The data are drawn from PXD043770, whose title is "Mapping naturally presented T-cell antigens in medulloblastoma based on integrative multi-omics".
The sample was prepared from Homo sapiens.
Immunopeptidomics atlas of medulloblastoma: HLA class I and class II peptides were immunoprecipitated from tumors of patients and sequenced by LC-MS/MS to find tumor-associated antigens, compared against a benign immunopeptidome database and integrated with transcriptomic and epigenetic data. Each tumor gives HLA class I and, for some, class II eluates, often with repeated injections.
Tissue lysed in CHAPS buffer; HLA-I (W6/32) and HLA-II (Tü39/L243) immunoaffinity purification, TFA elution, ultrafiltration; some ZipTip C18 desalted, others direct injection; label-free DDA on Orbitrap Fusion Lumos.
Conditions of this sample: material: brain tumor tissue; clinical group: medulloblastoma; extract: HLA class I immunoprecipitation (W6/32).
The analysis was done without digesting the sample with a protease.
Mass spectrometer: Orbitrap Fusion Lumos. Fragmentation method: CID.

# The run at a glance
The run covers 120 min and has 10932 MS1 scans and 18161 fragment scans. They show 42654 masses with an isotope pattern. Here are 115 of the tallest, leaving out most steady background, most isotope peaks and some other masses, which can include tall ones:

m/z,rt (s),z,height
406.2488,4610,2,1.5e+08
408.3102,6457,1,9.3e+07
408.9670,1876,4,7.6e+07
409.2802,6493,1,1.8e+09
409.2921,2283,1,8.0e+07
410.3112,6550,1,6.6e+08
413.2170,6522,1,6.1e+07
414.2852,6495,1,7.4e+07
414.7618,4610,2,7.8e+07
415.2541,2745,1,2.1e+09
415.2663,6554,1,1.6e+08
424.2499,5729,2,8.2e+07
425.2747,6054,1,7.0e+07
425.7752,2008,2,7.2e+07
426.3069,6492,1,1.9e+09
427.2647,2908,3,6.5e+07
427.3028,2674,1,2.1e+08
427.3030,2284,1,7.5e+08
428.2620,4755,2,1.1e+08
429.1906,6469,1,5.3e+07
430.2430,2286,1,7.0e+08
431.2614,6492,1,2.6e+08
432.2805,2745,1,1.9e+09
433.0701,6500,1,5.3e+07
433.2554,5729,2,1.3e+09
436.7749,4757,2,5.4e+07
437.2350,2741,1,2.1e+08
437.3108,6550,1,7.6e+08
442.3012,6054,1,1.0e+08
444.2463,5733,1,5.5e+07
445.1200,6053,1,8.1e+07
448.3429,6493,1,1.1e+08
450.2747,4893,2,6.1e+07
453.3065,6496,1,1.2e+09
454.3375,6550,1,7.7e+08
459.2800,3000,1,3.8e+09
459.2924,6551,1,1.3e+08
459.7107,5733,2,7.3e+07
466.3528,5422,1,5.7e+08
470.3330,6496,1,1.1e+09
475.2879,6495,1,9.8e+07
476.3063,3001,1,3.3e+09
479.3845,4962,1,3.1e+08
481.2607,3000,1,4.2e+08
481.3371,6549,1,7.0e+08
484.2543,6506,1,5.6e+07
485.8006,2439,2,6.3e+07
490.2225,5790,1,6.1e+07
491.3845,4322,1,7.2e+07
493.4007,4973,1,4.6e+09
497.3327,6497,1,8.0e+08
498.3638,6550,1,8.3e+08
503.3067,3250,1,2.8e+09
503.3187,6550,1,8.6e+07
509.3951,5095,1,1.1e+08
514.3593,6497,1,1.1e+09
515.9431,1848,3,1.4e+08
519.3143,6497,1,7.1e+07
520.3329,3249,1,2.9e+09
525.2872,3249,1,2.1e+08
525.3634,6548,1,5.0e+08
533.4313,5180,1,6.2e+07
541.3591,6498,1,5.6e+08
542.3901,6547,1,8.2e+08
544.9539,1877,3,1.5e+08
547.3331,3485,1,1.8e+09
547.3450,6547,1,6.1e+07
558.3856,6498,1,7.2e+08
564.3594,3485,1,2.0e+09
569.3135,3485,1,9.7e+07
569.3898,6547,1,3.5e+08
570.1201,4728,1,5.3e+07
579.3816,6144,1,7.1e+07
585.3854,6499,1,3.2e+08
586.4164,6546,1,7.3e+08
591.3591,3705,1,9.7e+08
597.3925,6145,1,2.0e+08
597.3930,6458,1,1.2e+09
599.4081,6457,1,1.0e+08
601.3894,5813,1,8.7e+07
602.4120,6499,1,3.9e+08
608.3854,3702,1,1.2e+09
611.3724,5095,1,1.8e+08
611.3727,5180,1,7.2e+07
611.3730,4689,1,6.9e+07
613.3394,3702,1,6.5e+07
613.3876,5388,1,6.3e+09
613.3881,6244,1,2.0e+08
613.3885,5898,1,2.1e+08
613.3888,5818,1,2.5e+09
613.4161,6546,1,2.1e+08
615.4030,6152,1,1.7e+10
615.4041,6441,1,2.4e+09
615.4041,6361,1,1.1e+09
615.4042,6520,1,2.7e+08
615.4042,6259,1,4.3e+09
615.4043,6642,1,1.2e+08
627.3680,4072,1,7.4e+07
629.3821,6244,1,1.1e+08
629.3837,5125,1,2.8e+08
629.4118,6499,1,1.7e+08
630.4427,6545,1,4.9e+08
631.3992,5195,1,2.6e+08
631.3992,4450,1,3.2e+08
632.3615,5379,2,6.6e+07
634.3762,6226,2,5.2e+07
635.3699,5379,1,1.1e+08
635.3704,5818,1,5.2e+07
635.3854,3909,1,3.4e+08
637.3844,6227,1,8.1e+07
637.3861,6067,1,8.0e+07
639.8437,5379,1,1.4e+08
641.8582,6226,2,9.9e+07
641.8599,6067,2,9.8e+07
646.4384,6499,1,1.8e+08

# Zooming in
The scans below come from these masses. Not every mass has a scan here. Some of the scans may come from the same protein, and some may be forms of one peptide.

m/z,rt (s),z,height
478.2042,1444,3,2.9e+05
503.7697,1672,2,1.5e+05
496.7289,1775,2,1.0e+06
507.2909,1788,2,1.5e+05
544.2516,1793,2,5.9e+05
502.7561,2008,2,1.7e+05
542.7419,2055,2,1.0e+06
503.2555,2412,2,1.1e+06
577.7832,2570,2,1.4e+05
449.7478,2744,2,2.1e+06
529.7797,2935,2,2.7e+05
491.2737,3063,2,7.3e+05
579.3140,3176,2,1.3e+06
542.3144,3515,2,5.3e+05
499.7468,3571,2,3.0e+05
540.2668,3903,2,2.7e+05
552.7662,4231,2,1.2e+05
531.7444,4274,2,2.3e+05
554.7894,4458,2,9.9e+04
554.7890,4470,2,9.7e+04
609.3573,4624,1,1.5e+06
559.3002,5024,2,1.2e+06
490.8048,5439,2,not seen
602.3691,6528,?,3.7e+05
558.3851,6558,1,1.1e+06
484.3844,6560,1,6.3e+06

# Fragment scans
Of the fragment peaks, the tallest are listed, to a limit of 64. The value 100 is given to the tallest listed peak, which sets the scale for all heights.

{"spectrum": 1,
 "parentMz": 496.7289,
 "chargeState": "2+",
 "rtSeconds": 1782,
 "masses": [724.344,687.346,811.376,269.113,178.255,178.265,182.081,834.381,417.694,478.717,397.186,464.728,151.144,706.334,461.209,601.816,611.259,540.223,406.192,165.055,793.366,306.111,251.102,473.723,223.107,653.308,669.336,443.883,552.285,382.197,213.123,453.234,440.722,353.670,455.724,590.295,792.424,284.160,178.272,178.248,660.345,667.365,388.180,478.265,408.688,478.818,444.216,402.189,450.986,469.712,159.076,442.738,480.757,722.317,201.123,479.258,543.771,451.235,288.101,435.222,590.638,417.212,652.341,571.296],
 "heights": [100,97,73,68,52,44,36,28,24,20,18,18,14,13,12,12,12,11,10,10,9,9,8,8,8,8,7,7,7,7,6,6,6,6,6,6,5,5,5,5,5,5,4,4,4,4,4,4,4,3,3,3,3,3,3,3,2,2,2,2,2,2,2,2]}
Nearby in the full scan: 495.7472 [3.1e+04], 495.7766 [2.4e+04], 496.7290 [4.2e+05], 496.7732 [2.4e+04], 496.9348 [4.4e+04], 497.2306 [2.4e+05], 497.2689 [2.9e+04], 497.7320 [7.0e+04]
Fragment ions:
  159.08 b2
  182.08 y1
  201.12 internal-LS
  251.10 y2-18
  269.11 y2
  288.10 b3-18
  306.11 b3
  353.67 b7-18^2+
  382.20 y3
  397.19 b8-18^2+
  406.19 b8^2+
  408.69 y7-18^2+
  417.69 y7^2+
  435.22 y4-18
  453.23 y4
  461.21 y8^2+
  464.73 precursor-64^2+
  540.22 b5
  590.30 y5
  611.26 b6
  660.35 b7-64
  669.34 y6-18
  687.35 y6
  706.33 b7-18
  724.34 b7
  793.37 b8-18
  811.38 b8
  834.38 y7
Peptide: ASM(ox)PHALSY
Assignment confidence: very strong
From: Integrin alpha-10 (ITGA10, O75578)

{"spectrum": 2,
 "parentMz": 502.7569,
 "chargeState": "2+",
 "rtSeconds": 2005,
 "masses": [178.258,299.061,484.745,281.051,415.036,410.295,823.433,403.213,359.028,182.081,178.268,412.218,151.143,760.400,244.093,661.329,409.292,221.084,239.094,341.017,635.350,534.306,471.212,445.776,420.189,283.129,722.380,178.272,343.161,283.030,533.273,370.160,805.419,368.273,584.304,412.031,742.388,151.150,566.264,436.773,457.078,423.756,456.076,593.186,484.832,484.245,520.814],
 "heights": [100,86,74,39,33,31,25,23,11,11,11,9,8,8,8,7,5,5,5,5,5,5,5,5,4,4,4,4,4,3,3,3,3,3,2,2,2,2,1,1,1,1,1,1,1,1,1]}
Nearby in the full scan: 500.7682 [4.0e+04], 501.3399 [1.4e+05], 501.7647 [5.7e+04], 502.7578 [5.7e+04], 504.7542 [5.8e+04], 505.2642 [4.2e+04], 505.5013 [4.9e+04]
Fragment ions:
  182.08 y1
  283.13 y2
  370.16 y3
  403.21 b8-18^2+
  412.22 b8^2+
  471.21 y4
  534.31 b5
  635.35 b6
  722.38 b7
  805.42 b8-18
  823.43 b8
Peptide: HISPVTSTY
Assignment confidence: very strong
From: Coiled-coil domain-containing protein 181 (CCDC181, Q5TID7)

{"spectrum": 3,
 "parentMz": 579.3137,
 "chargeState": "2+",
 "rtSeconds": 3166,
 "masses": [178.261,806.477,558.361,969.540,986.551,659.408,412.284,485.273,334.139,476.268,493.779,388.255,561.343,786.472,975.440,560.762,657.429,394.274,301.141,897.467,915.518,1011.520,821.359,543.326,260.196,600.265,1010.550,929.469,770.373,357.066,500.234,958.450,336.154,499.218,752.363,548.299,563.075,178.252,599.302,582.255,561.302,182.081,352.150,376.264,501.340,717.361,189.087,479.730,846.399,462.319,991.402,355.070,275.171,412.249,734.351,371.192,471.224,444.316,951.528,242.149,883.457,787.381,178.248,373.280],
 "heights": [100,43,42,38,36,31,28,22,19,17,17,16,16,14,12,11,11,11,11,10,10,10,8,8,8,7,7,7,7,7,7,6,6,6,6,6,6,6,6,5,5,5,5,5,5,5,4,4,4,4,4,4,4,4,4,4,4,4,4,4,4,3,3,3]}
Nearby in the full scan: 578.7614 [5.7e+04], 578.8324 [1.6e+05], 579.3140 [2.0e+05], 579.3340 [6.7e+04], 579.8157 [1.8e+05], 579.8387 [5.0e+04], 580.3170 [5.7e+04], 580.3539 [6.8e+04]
Fragment ions:
  189.09 b2
  275.17 y2
  334.14 b3-18
  352.15 b3
  388.26 y3
  471.22 a4
  476.27 y8-18^2+
  485.27 y8^2+
  499.22 b4
  501.34 y4
  558.36 y5
  582.26 b5-18
  600.27 b5
  659.41 y6
  752.36 b7-18
  770.37 b7
  806.48 y7
  883.46 b8
  951.53 y8-18
  969.54 y8
  1011.52 b9
Peptide: STYFTGILQK
Assignment confidence: very strong
From: Reticulon-1 (RTN1, Q16799)
Further peaks fit a co-eluting peptide: AVAEEVNAILK (2+), giving b3 242.15, y2 260.20, b4 371.19, y3 373.28, y4 444.32, b5 500.23, b6 599.30, y6 657.43, y7 786.47, b9 897.47, y8 915.52, y9 986.55, b10 1010.55

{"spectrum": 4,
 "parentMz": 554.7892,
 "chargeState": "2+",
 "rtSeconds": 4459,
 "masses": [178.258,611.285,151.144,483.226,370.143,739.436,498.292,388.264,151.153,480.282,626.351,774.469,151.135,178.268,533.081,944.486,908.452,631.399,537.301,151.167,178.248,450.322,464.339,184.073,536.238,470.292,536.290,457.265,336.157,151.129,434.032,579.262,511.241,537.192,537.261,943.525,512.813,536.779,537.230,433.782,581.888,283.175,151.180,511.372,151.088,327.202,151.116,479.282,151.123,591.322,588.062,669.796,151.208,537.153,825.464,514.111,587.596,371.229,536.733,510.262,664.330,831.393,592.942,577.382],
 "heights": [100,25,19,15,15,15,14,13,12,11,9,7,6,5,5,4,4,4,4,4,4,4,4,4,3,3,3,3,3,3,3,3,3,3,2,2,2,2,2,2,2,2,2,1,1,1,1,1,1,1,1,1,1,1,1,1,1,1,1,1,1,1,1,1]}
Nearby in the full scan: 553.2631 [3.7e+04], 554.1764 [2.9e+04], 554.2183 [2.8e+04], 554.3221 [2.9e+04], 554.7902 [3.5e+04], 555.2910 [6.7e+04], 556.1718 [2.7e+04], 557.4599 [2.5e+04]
Fragment ions:
  370.14 y3
  480.28 b5-18
  483.23 y4
  498.29 b5
  611.29 y5
  626.35 b6
  739.44 b7
  908.45 y8
  943.53 b9
Peptide: SIPSIQIGFM(ox)
Assignment confidence: very strong
From: 3',5'-cyclic-AMP phosphodiesterase 7B (PDE7B, Q9NP56)

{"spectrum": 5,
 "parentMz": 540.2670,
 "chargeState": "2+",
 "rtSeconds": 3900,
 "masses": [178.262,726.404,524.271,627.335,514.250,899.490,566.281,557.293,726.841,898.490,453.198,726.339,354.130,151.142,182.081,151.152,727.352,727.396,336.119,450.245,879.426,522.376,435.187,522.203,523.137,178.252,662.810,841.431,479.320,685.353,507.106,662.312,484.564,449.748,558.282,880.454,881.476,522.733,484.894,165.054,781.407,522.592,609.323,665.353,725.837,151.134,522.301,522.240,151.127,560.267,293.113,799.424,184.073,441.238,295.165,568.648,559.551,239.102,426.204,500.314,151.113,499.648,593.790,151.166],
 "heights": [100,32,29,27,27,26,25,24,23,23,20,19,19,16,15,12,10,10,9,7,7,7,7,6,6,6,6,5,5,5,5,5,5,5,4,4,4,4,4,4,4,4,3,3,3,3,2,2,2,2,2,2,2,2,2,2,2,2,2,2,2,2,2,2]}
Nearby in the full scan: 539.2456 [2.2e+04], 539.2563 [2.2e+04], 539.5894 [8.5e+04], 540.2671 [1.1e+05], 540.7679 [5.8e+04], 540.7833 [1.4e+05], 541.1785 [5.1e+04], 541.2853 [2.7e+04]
Fragment ions:
  182.08 y1
  239.10 y2
  336.12 y3-18
  354.13 y3
  435.19 y4-18
  453.20 y4
  514.25 b5
  566.28 y5
  609.32 b6-18
  627.34 b6
  665.35 y6
  726.40 b7
  841.43 b8
Peptide: EVADVLVDGY
Assignment confidence: very strong
From: Mitochondrial disaggregase (CLPB, Q9H078)
Further peaks fit a co-eluting peptide: DIATGVQTLY (2+), giving y2 295.17, y4 524.27, b6 557.29, b7 685.35, y7 781.41

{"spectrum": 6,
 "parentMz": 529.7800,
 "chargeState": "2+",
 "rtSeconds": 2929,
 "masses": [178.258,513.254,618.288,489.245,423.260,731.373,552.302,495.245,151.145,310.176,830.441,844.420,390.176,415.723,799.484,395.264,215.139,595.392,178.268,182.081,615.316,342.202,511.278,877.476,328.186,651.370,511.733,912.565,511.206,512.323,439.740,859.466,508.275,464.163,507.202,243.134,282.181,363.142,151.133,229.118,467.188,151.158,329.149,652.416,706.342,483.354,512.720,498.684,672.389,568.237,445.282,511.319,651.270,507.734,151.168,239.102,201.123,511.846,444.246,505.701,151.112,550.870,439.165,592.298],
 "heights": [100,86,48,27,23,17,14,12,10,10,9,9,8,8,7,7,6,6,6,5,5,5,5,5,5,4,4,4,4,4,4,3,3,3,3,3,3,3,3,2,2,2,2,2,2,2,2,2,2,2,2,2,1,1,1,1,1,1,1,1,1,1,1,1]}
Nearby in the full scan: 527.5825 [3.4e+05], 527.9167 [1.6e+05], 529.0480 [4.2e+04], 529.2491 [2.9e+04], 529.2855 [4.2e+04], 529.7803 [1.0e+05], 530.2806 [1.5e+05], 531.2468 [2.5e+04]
Fragment ions:
  182.08 y1
  201.12 a2
  229.12 b2
  310.18 b3-18
  328.19 b3
  342.20 internal-VLE
  390.18 y3
  415.72 y7^2+
  423.26 b4-18
  489.25 y4
  552.30 b5-18
  618.29 y5
  651.37 b6-18
  731.37 y6
  830.44 y7
  859.47 b8-18
  877.48 b8
Peptide: EVVLEVHAY
Assignment confidence: very strong
From: Ferric-chelate reductase 1 (FRRS1, Q6ZNA5)

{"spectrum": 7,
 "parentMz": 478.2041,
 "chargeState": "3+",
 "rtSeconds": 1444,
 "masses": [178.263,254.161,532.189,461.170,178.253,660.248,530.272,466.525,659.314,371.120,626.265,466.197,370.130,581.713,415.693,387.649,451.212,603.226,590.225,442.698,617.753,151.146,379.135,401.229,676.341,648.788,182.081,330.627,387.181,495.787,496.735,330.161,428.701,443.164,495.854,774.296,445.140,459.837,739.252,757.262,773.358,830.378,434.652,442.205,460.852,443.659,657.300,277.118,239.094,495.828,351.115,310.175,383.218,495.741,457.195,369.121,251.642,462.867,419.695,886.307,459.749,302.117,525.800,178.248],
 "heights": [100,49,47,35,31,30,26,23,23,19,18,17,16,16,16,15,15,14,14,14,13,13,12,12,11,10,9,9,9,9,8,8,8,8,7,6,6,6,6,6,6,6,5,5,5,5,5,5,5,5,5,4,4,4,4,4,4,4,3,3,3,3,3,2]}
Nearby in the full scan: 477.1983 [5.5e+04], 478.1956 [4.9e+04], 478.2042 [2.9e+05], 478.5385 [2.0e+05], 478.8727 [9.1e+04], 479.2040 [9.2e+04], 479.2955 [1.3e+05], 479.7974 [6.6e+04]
Fragment ions:
  182.08 y1
  532.19 b5
  660.25 b6
  773.36 y6
Peptide: DAETDQIM(ox)MISY
Assignment confidence: very weak
Competing matches: DAETDQIMM(ox)ISY - very weak
The fragments leave the site open.
From: DNA polymerase epsilon catalytic subunit A (POLE, Q07864), if the peptide is right

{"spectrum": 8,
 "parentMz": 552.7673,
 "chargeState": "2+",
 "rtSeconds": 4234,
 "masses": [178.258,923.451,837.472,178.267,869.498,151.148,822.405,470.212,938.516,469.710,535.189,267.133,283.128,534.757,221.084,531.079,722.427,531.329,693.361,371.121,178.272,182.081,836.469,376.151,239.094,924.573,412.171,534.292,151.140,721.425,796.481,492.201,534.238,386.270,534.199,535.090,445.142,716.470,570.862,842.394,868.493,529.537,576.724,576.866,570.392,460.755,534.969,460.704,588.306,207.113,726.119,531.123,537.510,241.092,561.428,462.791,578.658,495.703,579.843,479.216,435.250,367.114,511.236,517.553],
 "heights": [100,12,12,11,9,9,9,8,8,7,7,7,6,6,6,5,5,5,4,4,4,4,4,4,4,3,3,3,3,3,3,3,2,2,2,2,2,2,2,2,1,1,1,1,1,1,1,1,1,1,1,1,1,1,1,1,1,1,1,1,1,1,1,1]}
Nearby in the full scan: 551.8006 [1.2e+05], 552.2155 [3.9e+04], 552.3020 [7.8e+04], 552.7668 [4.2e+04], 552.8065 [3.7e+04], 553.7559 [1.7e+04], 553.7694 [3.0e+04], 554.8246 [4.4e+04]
Fragment ions:
  182.08 y1
  283.13 y2
  412.17 y3
  511.24 y4
  693.36 b6
  822.41 b7
  842.39 y7-18
  923.45 b8
Peptide: FPFTTVETY
Assignment confidence: strong
From: Adipocyte enhancer-binding protein 1 (AEBP1, Q8IUX7)

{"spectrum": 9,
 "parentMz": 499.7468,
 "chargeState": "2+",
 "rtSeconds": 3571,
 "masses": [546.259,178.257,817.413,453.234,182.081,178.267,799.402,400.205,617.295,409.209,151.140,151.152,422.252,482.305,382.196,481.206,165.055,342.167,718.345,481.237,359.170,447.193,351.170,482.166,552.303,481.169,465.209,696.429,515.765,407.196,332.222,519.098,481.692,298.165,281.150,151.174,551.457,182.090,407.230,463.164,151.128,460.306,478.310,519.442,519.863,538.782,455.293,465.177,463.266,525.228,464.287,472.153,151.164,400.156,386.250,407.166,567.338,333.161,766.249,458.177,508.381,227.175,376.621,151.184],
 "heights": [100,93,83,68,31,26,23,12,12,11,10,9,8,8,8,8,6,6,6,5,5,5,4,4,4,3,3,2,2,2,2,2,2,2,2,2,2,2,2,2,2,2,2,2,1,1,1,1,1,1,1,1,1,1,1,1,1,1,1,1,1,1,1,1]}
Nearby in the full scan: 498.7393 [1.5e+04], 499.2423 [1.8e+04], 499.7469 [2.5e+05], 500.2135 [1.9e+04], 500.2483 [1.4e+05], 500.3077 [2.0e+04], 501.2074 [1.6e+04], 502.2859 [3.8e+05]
Fragment ions:
  182.08 y1
  281.15 y2
  382.20 y3
  447.19 b4
  453.23 y4
  546.26 b5
  552.30 y5
  617.30 b6
  718.35 b7
  799.40 b8-18
  817.41 b8
Peptide: DM(ox)ALVATVY
Assignment confidence: very strong
From: Pre-rRNA-processing protein TSR1 homolog (TSR1, Q2NL82)

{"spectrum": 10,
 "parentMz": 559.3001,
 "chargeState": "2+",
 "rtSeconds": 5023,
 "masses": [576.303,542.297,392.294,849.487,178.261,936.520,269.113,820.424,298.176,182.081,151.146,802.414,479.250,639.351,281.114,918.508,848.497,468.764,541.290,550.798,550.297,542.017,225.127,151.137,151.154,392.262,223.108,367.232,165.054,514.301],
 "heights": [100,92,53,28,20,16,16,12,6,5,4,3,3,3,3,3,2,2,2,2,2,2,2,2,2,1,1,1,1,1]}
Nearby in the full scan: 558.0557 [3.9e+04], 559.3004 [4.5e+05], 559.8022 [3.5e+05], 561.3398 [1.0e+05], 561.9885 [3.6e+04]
Fragment ions:
  182.08 y1
  269.11 y2
  298.18 b3
  479.25 y4
  514.30 a5
  542.30 b5
  550.30 precursor-18^2+
  550.80 precursor-18^2+ M+1
  576.30 y5
  639.35 b6
  802.41 y7-18
  820.42 y7
  849.49 b8
  918.51 b9-18
  936.52 b9
Peptide: SPIPFPPLSY
Assignment confidence: very strong
From: Pre-mRNA-processing-splicing factor 8 (PRPF8, Q6P2Q9)

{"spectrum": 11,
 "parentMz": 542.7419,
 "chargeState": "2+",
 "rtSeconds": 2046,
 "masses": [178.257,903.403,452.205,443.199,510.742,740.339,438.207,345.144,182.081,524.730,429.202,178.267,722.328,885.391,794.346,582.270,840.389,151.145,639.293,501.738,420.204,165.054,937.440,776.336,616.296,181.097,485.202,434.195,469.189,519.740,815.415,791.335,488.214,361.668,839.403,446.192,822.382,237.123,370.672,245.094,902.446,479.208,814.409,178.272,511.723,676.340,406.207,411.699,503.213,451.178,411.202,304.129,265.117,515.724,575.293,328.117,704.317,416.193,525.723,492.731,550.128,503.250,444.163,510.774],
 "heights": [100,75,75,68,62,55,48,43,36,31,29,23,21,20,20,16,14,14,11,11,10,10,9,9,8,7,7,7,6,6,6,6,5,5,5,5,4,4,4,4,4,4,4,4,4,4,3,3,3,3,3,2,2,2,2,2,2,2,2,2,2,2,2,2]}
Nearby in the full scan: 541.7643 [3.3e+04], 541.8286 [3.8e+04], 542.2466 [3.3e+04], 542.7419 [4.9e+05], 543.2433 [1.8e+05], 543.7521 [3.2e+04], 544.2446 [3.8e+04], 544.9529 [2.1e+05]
Fragment ions:
  181.10 b2-64
  182.08 y1
  237.12 internal-TY-28
  245.09 b2
  265.12 internal-TY
  304.13 a3
  345.14 y2
  361.67 b7-18^2+
  370.67 b7^2+
  443.20 b8-18^2+
  446.19 y3
  451.18 b4-18
  452.21 b8^2+
  469.19 b4
  485.20 y4-18
  503.21 y4
  510.74 precursor-64^2+
  575.29 b6-64
  582.27 b5
  616.30 y5
  639.29 b6
  676.34 b7-64
  722.33 b7-18
  740.34 b7
  822.38 y7-18
  839.40 b8-64
  840.39 y7
  885.39 b8-18
  903.40 b8
  937.44 y8
Peptide: M(ox)PSHLGTYY
Assignment confidence: very strong
From: Transcriptional regulator ERG (ERG, P11308)

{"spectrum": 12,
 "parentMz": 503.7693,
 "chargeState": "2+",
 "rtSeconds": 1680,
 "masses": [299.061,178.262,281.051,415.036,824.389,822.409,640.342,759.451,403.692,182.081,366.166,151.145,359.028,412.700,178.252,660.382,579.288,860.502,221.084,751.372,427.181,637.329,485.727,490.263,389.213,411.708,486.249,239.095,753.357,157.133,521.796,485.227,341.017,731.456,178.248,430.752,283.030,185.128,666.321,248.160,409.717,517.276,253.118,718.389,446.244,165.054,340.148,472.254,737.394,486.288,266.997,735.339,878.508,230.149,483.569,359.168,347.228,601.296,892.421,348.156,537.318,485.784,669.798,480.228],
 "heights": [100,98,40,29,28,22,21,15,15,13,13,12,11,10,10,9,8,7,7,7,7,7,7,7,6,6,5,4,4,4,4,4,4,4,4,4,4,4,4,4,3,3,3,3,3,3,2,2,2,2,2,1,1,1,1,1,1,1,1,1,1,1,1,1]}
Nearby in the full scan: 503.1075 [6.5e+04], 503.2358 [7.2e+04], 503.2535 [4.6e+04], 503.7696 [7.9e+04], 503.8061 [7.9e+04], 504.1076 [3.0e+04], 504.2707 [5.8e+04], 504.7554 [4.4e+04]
Fragment ions:
  157.13 a2
  185.13 b2
  389.21 y3
  411.71 y7^2+
  472.25 y4-18
  490.26 y4
  517.28 b5
  601.30 b6-17
  637.33 y5
  751.37 y6
  822.41 y7
Peptide: AIANFTNQK
Assignment confidence: strong
From: BMP-2-inducible protein kinase (BMP2K, Q9NSY1)
Further peaks fit a co-eluting peptide: RVFTGVVTK (2+), giving y2 248.16, y3 347.23, b6 660.38, b7 759.45, b8 860.50

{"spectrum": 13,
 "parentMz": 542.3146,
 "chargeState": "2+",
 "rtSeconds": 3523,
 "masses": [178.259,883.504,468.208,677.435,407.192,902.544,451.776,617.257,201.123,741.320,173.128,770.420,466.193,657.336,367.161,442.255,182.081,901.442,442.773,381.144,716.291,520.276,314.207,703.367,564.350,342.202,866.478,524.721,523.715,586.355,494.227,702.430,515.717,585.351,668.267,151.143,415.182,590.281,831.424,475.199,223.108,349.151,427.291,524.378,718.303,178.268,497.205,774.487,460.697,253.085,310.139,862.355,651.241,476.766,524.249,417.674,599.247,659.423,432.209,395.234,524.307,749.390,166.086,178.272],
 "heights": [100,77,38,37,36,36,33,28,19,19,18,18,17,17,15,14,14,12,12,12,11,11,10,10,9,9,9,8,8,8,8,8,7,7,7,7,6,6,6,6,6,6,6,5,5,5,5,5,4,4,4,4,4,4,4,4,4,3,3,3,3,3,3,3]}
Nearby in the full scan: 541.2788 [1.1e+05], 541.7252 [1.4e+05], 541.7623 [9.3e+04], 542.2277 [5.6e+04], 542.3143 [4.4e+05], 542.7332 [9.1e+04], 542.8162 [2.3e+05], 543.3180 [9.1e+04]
Fragment ions:
  173.13 a2
  182.08 y1
  201.12 b2
  310.14 y2
  314.21 b3
  407.19 y3
  427.29 b4
  442.26 y7^2+
  442.77 b8-18^2+
  451.78 b8^2+
  520.28 y4
  564.35 b5
  657.34 y5
  659.42 b6-18
  677.44 b6
  770.42 y6
  774.49 b7
  866.48 y7-17
  883.50 y7
  902.54 b8
Peptide: TVIIHIPQY
Assignment confidence: very strong
From: Integrin alpha-2 (ITGA2, P17301)

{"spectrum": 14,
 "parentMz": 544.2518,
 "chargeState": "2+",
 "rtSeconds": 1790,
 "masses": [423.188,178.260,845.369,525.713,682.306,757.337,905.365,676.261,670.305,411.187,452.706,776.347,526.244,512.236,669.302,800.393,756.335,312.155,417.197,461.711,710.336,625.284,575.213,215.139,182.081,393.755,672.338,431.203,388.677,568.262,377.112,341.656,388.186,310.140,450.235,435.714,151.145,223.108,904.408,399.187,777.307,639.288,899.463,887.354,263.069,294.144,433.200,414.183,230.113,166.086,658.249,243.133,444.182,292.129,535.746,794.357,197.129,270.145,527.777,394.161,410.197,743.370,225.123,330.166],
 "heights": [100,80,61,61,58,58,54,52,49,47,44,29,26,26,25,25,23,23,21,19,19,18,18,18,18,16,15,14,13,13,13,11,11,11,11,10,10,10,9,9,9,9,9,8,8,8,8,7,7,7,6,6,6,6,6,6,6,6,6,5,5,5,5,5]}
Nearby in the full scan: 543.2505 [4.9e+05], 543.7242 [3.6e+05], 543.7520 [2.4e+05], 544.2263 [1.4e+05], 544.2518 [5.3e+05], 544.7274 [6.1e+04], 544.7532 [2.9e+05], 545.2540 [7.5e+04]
Fragment ions:
  166.09 y1
  215.14 a2
  223.11 y2
  225.12 b2-18
  243.13 b2
  294.14 y3
  341.66 y7^2+
  388.19 b3-18
  388.68 b7-18^2+
  423.19 y8^2+
  431.20 y4
  433.20 b8^2+
  452.71 b9-18^2+
  461.71 b9^2+
  568.26 y5
  625.28 y6
  639.29 b6-18
  682.31 y7
  776.35 b7-18
  794.36 b7
  845.37 y8
  904.41 b9-18
Peptide: EIYGGHHAGF
Assignment confidence: very strong
From: Oligodendrocyte transcription factor 2 (OLIG2, Q13516)
Further peaks fit a co-eluting peptide: M(ox)DNPTTTQY (2+), giving y1 182.08, b2 263.07, y2 310.14, b3 377.11, y3 411.19, y4 512.24, b5 575.21, b6 676.26, y6 710.34, b7 777.31, b8 905.37

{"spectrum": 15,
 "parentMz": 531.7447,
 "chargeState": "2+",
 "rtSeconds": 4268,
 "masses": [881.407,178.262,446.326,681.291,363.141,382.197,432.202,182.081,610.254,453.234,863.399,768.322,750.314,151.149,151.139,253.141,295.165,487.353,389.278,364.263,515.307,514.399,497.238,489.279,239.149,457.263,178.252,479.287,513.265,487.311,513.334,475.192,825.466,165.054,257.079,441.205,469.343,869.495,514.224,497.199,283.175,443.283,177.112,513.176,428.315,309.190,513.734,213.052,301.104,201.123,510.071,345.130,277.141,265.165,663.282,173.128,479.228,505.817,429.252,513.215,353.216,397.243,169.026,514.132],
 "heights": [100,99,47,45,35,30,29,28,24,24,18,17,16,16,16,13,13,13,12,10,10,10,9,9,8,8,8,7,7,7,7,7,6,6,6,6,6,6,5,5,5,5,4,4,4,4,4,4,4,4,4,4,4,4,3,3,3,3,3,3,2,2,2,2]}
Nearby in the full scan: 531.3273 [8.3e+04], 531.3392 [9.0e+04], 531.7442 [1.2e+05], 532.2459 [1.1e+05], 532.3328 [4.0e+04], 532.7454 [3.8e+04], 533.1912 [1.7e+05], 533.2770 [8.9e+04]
Fragment ions:
  182.08 y1
  295.17 y2
  382.20 y3
  453.23 y4
  610.25 b5
  663.28 b6-18
  681.29 b6
  750.31 b7-18
  768.32 b7
  863.40 b8-18
  881.41 b8
Peptide: M(ox)TFDVASLY
Assignment confidence: very strong
From: BTB/POZ domain-containing protein 9 (BTBD9, Q96Q07)

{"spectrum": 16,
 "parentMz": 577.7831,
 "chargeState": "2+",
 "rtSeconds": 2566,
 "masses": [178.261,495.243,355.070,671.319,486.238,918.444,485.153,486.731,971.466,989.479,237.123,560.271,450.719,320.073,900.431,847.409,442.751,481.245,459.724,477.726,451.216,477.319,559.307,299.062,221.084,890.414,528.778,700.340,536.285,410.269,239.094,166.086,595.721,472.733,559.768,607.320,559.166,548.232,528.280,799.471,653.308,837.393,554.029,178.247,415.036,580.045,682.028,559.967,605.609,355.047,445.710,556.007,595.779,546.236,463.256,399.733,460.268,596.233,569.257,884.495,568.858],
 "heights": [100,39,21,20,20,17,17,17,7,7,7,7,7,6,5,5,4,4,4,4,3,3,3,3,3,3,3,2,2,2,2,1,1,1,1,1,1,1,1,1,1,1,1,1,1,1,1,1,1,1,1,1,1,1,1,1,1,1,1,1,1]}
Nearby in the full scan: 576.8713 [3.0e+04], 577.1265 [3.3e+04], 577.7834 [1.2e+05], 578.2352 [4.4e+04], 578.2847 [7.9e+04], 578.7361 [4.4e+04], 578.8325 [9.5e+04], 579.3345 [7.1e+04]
Fragment ions:
  166.09 y1
  237.12 y2
  450.72 b8-18^2+
  451.22 b8-17^2+
  459.72 b8^2+
  486.24 b9-18^2+
  486.73 b9-17^2+
  495.24 b9^2+
  700.34 b6
  847.41 b7
  900.43 b8-18
  918.44 b8
  971.47 b9-18
  989.48 b9
Peptide: EVRNSNFAAF
Assignment confidence: strong
From: Ras-related GTP-binding protein A (RRAGA, Q7L523) (or a close relative)

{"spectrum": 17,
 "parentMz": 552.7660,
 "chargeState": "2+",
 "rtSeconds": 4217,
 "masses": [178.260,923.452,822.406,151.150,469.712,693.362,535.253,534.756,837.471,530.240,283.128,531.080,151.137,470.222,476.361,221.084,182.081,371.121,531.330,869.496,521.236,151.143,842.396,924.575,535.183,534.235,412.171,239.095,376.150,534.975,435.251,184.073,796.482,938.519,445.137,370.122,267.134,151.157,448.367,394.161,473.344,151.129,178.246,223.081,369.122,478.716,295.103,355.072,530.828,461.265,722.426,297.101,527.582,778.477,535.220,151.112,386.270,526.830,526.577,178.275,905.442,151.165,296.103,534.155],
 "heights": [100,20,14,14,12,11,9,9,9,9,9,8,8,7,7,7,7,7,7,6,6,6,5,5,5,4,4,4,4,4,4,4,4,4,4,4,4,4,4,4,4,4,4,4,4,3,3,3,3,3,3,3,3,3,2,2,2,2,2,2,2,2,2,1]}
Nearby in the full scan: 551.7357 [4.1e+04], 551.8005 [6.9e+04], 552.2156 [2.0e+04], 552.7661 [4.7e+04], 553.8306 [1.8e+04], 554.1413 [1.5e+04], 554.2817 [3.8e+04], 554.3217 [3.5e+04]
The same precursor as scan 8 and at about the same time. The peaks in common include that scan's b6, b7, b8, y1, y2 and y3.
Fragment ions:
  182.08 y1
  283.13 y2
  394.16 y3-18
  412.17 y3
  693.36 b6
  822.41 b7
  842.40 y7-18
  905.44 b8-18
  923.45 b8
Peptide: FPFTTVETY
Assignment confidence: strong
From: Adipocyte enhancer-binding protein 1 (AEBP1, Q8IUX7)

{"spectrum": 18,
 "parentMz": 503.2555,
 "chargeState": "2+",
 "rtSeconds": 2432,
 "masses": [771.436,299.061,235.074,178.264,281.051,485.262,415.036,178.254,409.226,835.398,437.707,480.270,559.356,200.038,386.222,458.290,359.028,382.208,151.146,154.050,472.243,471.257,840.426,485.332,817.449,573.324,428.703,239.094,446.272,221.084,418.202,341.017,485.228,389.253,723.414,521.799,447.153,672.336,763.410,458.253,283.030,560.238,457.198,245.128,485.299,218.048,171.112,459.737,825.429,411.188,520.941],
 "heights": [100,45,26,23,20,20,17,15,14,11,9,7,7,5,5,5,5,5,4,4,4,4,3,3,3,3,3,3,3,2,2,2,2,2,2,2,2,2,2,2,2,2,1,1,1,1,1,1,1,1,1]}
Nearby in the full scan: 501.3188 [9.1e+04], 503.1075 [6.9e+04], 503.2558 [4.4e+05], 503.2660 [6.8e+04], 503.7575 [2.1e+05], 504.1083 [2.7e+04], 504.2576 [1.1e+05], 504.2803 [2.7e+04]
Fragment ions:
  235.07 b2
  386.22 y7^2+
  428.70 b8-18^2+
  437.71 b8^2+
  446.27 y4
  447.15 b4
  459.74 y8^2+
  471.26 precursor-64^2+
  559.36 y5
  560.24 b5
  771.44 y7
Peptide: SM(ox)PDIRSAL
Assignment confidence: very strong
From: Olfactomedin-like protein 2B (OLFML2B, Q68BL8)

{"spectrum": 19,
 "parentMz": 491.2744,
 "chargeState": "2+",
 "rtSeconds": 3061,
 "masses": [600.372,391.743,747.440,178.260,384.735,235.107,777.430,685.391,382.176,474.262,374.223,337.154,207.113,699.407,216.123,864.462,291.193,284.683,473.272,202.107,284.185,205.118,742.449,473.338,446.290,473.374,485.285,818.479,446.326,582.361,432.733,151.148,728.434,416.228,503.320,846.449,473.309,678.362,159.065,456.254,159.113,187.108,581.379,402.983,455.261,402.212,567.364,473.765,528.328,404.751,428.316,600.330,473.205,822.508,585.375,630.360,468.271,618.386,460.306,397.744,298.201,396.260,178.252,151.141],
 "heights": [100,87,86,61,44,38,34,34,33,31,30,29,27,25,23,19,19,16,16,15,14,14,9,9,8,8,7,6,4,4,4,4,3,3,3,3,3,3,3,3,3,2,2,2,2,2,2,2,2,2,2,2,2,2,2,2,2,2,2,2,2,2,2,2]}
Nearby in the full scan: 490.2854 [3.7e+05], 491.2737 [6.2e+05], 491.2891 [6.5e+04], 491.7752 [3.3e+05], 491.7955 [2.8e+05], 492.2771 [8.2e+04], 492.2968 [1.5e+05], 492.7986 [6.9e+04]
Fragment ions:
  187.11 y2-18
  205.12 y2
  207.11 a2
  235.11 b2
  374.22 y7^2+
  382.18 b3
  396.26 internal-PKAV
  432.73 b8^2+
  503.32 y5
  582.36 y6-18
  600.37 y6
  678.36 b6
  747.44 y7
  777.43 b7
  818.48 y8
  846.45 b8-18
  864.46 b8
Peptide: YAFPKAVSV
Assignment confidence: very strong
From: Monocarboxylate transporter 4 (SLC16A3, O15427)

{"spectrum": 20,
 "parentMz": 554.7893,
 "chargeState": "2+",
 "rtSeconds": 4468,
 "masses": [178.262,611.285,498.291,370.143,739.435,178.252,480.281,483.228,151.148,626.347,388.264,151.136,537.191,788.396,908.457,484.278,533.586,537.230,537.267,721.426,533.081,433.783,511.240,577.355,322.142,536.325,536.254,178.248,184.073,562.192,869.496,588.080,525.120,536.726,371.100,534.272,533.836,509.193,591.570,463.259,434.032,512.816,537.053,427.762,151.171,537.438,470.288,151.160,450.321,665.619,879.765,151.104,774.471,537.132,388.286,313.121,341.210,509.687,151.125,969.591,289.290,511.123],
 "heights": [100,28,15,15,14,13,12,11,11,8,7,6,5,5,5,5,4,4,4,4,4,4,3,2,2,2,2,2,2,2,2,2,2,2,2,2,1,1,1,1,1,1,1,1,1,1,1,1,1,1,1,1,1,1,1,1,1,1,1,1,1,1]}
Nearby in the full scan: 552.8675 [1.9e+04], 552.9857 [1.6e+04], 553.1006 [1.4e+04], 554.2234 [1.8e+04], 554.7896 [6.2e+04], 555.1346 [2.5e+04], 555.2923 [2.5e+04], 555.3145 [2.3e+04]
The same precursor as scan 4 and at about the same time. Recurring here: that scan's b5, b6, b7, y3, y4, y5 and y8.
Fragment ions:
  313.12 y2
  370.14 y3
  480.28 b5-18
  483.23 y4
  498.29 b5
  611.29 y5
  626.35 b6
  721.43 b7-18
  739.44 b7
  908.46 y8
Peptide: SIPSIQIGFM(ox)
Assignment confidence: very strong
From: 3',5'-cyclic-AMP phosphodiesterase 7B (PDE7B, Q9NP56)

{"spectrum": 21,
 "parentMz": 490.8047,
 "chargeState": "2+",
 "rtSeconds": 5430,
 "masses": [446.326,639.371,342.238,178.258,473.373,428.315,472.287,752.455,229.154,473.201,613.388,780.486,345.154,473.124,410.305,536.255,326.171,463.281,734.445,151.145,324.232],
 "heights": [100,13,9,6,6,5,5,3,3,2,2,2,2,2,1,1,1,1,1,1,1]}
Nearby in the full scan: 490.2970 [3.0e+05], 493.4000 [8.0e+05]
Fragment ions: -
Peptide: unknown

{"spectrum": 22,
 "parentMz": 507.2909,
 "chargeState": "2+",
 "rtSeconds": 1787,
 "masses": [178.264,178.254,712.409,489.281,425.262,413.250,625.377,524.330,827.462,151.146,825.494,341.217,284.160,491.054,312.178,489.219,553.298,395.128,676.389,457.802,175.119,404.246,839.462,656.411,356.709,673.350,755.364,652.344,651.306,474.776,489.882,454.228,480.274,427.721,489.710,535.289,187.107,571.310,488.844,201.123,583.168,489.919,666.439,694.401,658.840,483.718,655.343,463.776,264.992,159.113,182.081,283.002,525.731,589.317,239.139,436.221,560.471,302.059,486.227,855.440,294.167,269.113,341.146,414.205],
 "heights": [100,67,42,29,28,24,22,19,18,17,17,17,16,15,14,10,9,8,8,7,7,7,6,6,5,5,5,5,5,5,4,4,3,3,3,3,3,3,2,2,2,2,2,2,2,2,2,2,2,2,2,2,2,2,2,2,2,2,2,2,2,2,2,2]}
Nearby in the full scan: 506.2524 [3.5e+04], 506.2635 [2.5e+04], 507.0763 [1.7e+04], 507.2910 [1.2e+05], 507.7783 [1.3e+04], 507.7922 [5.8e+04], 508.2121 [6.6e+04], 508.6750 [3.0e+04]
Fragment ions:
  175.12 y1
  284.16 b3-18
  294.17 y2-18
  312.18 y2
  356.71 y6^2+
  404.25 y7-18^2+
  413.25 y7^2+
  425.26 y3
  463.78 y8^2+
  524.33 y4
  571.31 b6-18
  589.32 b6
  625.38 y5
  694.40 y6-18
  712.41 y6
  825.49 y7
  839.46 b8
Peptide: STLSTVIHR
Assignment confidence: very strong
From: Growth factor receptor-bound protein 10 (GRB10, Q13322)

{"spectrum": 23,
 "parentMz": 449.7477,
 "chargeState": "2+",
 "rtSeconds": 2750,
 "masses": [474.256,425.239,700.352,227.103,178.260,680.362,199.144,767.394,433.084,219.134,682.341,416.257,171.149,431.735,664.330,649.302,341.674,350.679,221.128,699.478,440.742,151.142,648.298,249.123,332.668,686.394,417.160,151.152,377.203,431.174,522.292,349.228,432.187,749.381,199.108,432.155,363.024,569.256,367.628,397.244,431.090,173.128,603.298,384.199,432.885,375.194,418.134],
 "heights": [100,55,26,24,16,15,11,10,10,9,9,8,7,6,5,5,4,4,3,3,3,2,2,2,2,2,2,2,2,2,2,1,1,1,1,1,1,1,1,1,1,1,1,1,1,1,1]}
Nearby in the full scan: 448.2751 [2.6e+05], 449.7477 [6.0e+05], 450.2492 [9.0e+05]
Fragment ions:
  171.15 a2
  199.11 internal-PE-28
  199.14 b2
  219.13 y2
  227.10 internal-PE
  377.20 y4
  397.24 a4
  425.24 b4
  440.74 precursor-18^2+
  474.26 y5
  522.29 b5
  569.26 internal-PEPGTS
  603.30 y6
  680.36 b7
  682.34 y7-18
  700.35 y7
  749.38 b8-18
  767.39 b8
Peptide: VVPEPGTSL
Assignment confidence: very strong
From: Dihydropyrimidinase-related protein 2 (DPYSL2, Q16555)

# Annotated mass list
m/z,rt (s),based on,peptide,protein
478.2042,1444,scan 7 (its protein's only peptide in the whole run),DAETDQIM(ox)MISY (only a guess),"POLE, if the peptide is right (rests on one peptide)"
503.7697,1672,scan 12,AIANFTNQK,BMP2K
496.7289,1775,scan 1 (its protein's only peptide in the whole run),ASM(ox)PHALSY,ITGA10 (rests on one peptide)
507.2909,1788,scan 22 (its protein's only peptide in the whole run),STLSTVIHR,GRB10 (rests on one peptide)
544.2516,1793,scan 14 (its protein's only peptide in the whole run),EIYGGHHAGF,OLIG2 (rests on one peptide)
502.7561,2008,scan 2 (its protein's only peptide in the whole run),HISPVTSTY,CCDC181 (rests on one peptide)
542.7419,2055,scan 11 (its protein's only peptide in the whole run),M(ox)PSHLGTYY,ERG (rests on one peptide)
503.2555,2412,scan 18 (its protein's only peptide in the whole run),SM(ox)PDIRSAL,OLFML2B (rests on one peptide)
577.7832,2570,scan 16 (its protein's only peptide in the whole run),EVRNSNFAAF,RRAGA (or a close relative) (rests on one peptide)
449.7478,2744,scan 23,VVPEPGTSL,DPYSL2
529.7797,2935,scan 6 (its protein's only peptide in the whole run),EVVLEVHAY,FRRS1 (rests on one peptide)
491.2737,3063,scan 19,YAFPKAVSV,SLC16A3
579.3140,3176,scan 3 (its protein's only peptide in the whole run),STYFTGILQK,RTN1 (rests on one peptide)
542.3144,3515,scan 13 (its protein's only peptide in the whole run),TVIIHIPQY,ITGA2 (rests on one peptide)
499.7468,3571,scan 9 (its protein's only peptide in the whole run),DM(ox)ALVATVY,TSR1 (rests on one peptide)
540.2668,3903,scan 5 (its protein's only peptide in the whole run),EVADVLVDGY,CLPB (rests on one peptide)
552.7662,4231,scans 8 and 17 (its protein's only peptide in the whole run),FPFTTVETY,AEBP1 (rests on one peptide)
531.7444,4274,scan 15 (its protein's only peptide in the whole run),M(ox)TFDVASLY,BTBD9 (rests on one peptide)
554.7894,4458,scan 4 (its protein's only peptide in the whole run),SIPSIQIGFM(ox),PDE7B (rests on one peptide)
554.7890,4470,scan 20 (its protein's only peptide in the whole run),SIPSIQIGFM(ox),PDE7B (rests on one peptide)
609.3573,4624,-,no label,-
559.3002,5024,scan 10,SPIPFPPLSY,PRPF8
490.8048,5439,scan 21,no label,-
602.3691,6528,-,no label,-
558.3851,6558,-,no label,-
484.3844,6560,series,"likely an ethoxylated polymer, in a series 44.026 Da apart in neutral mass",-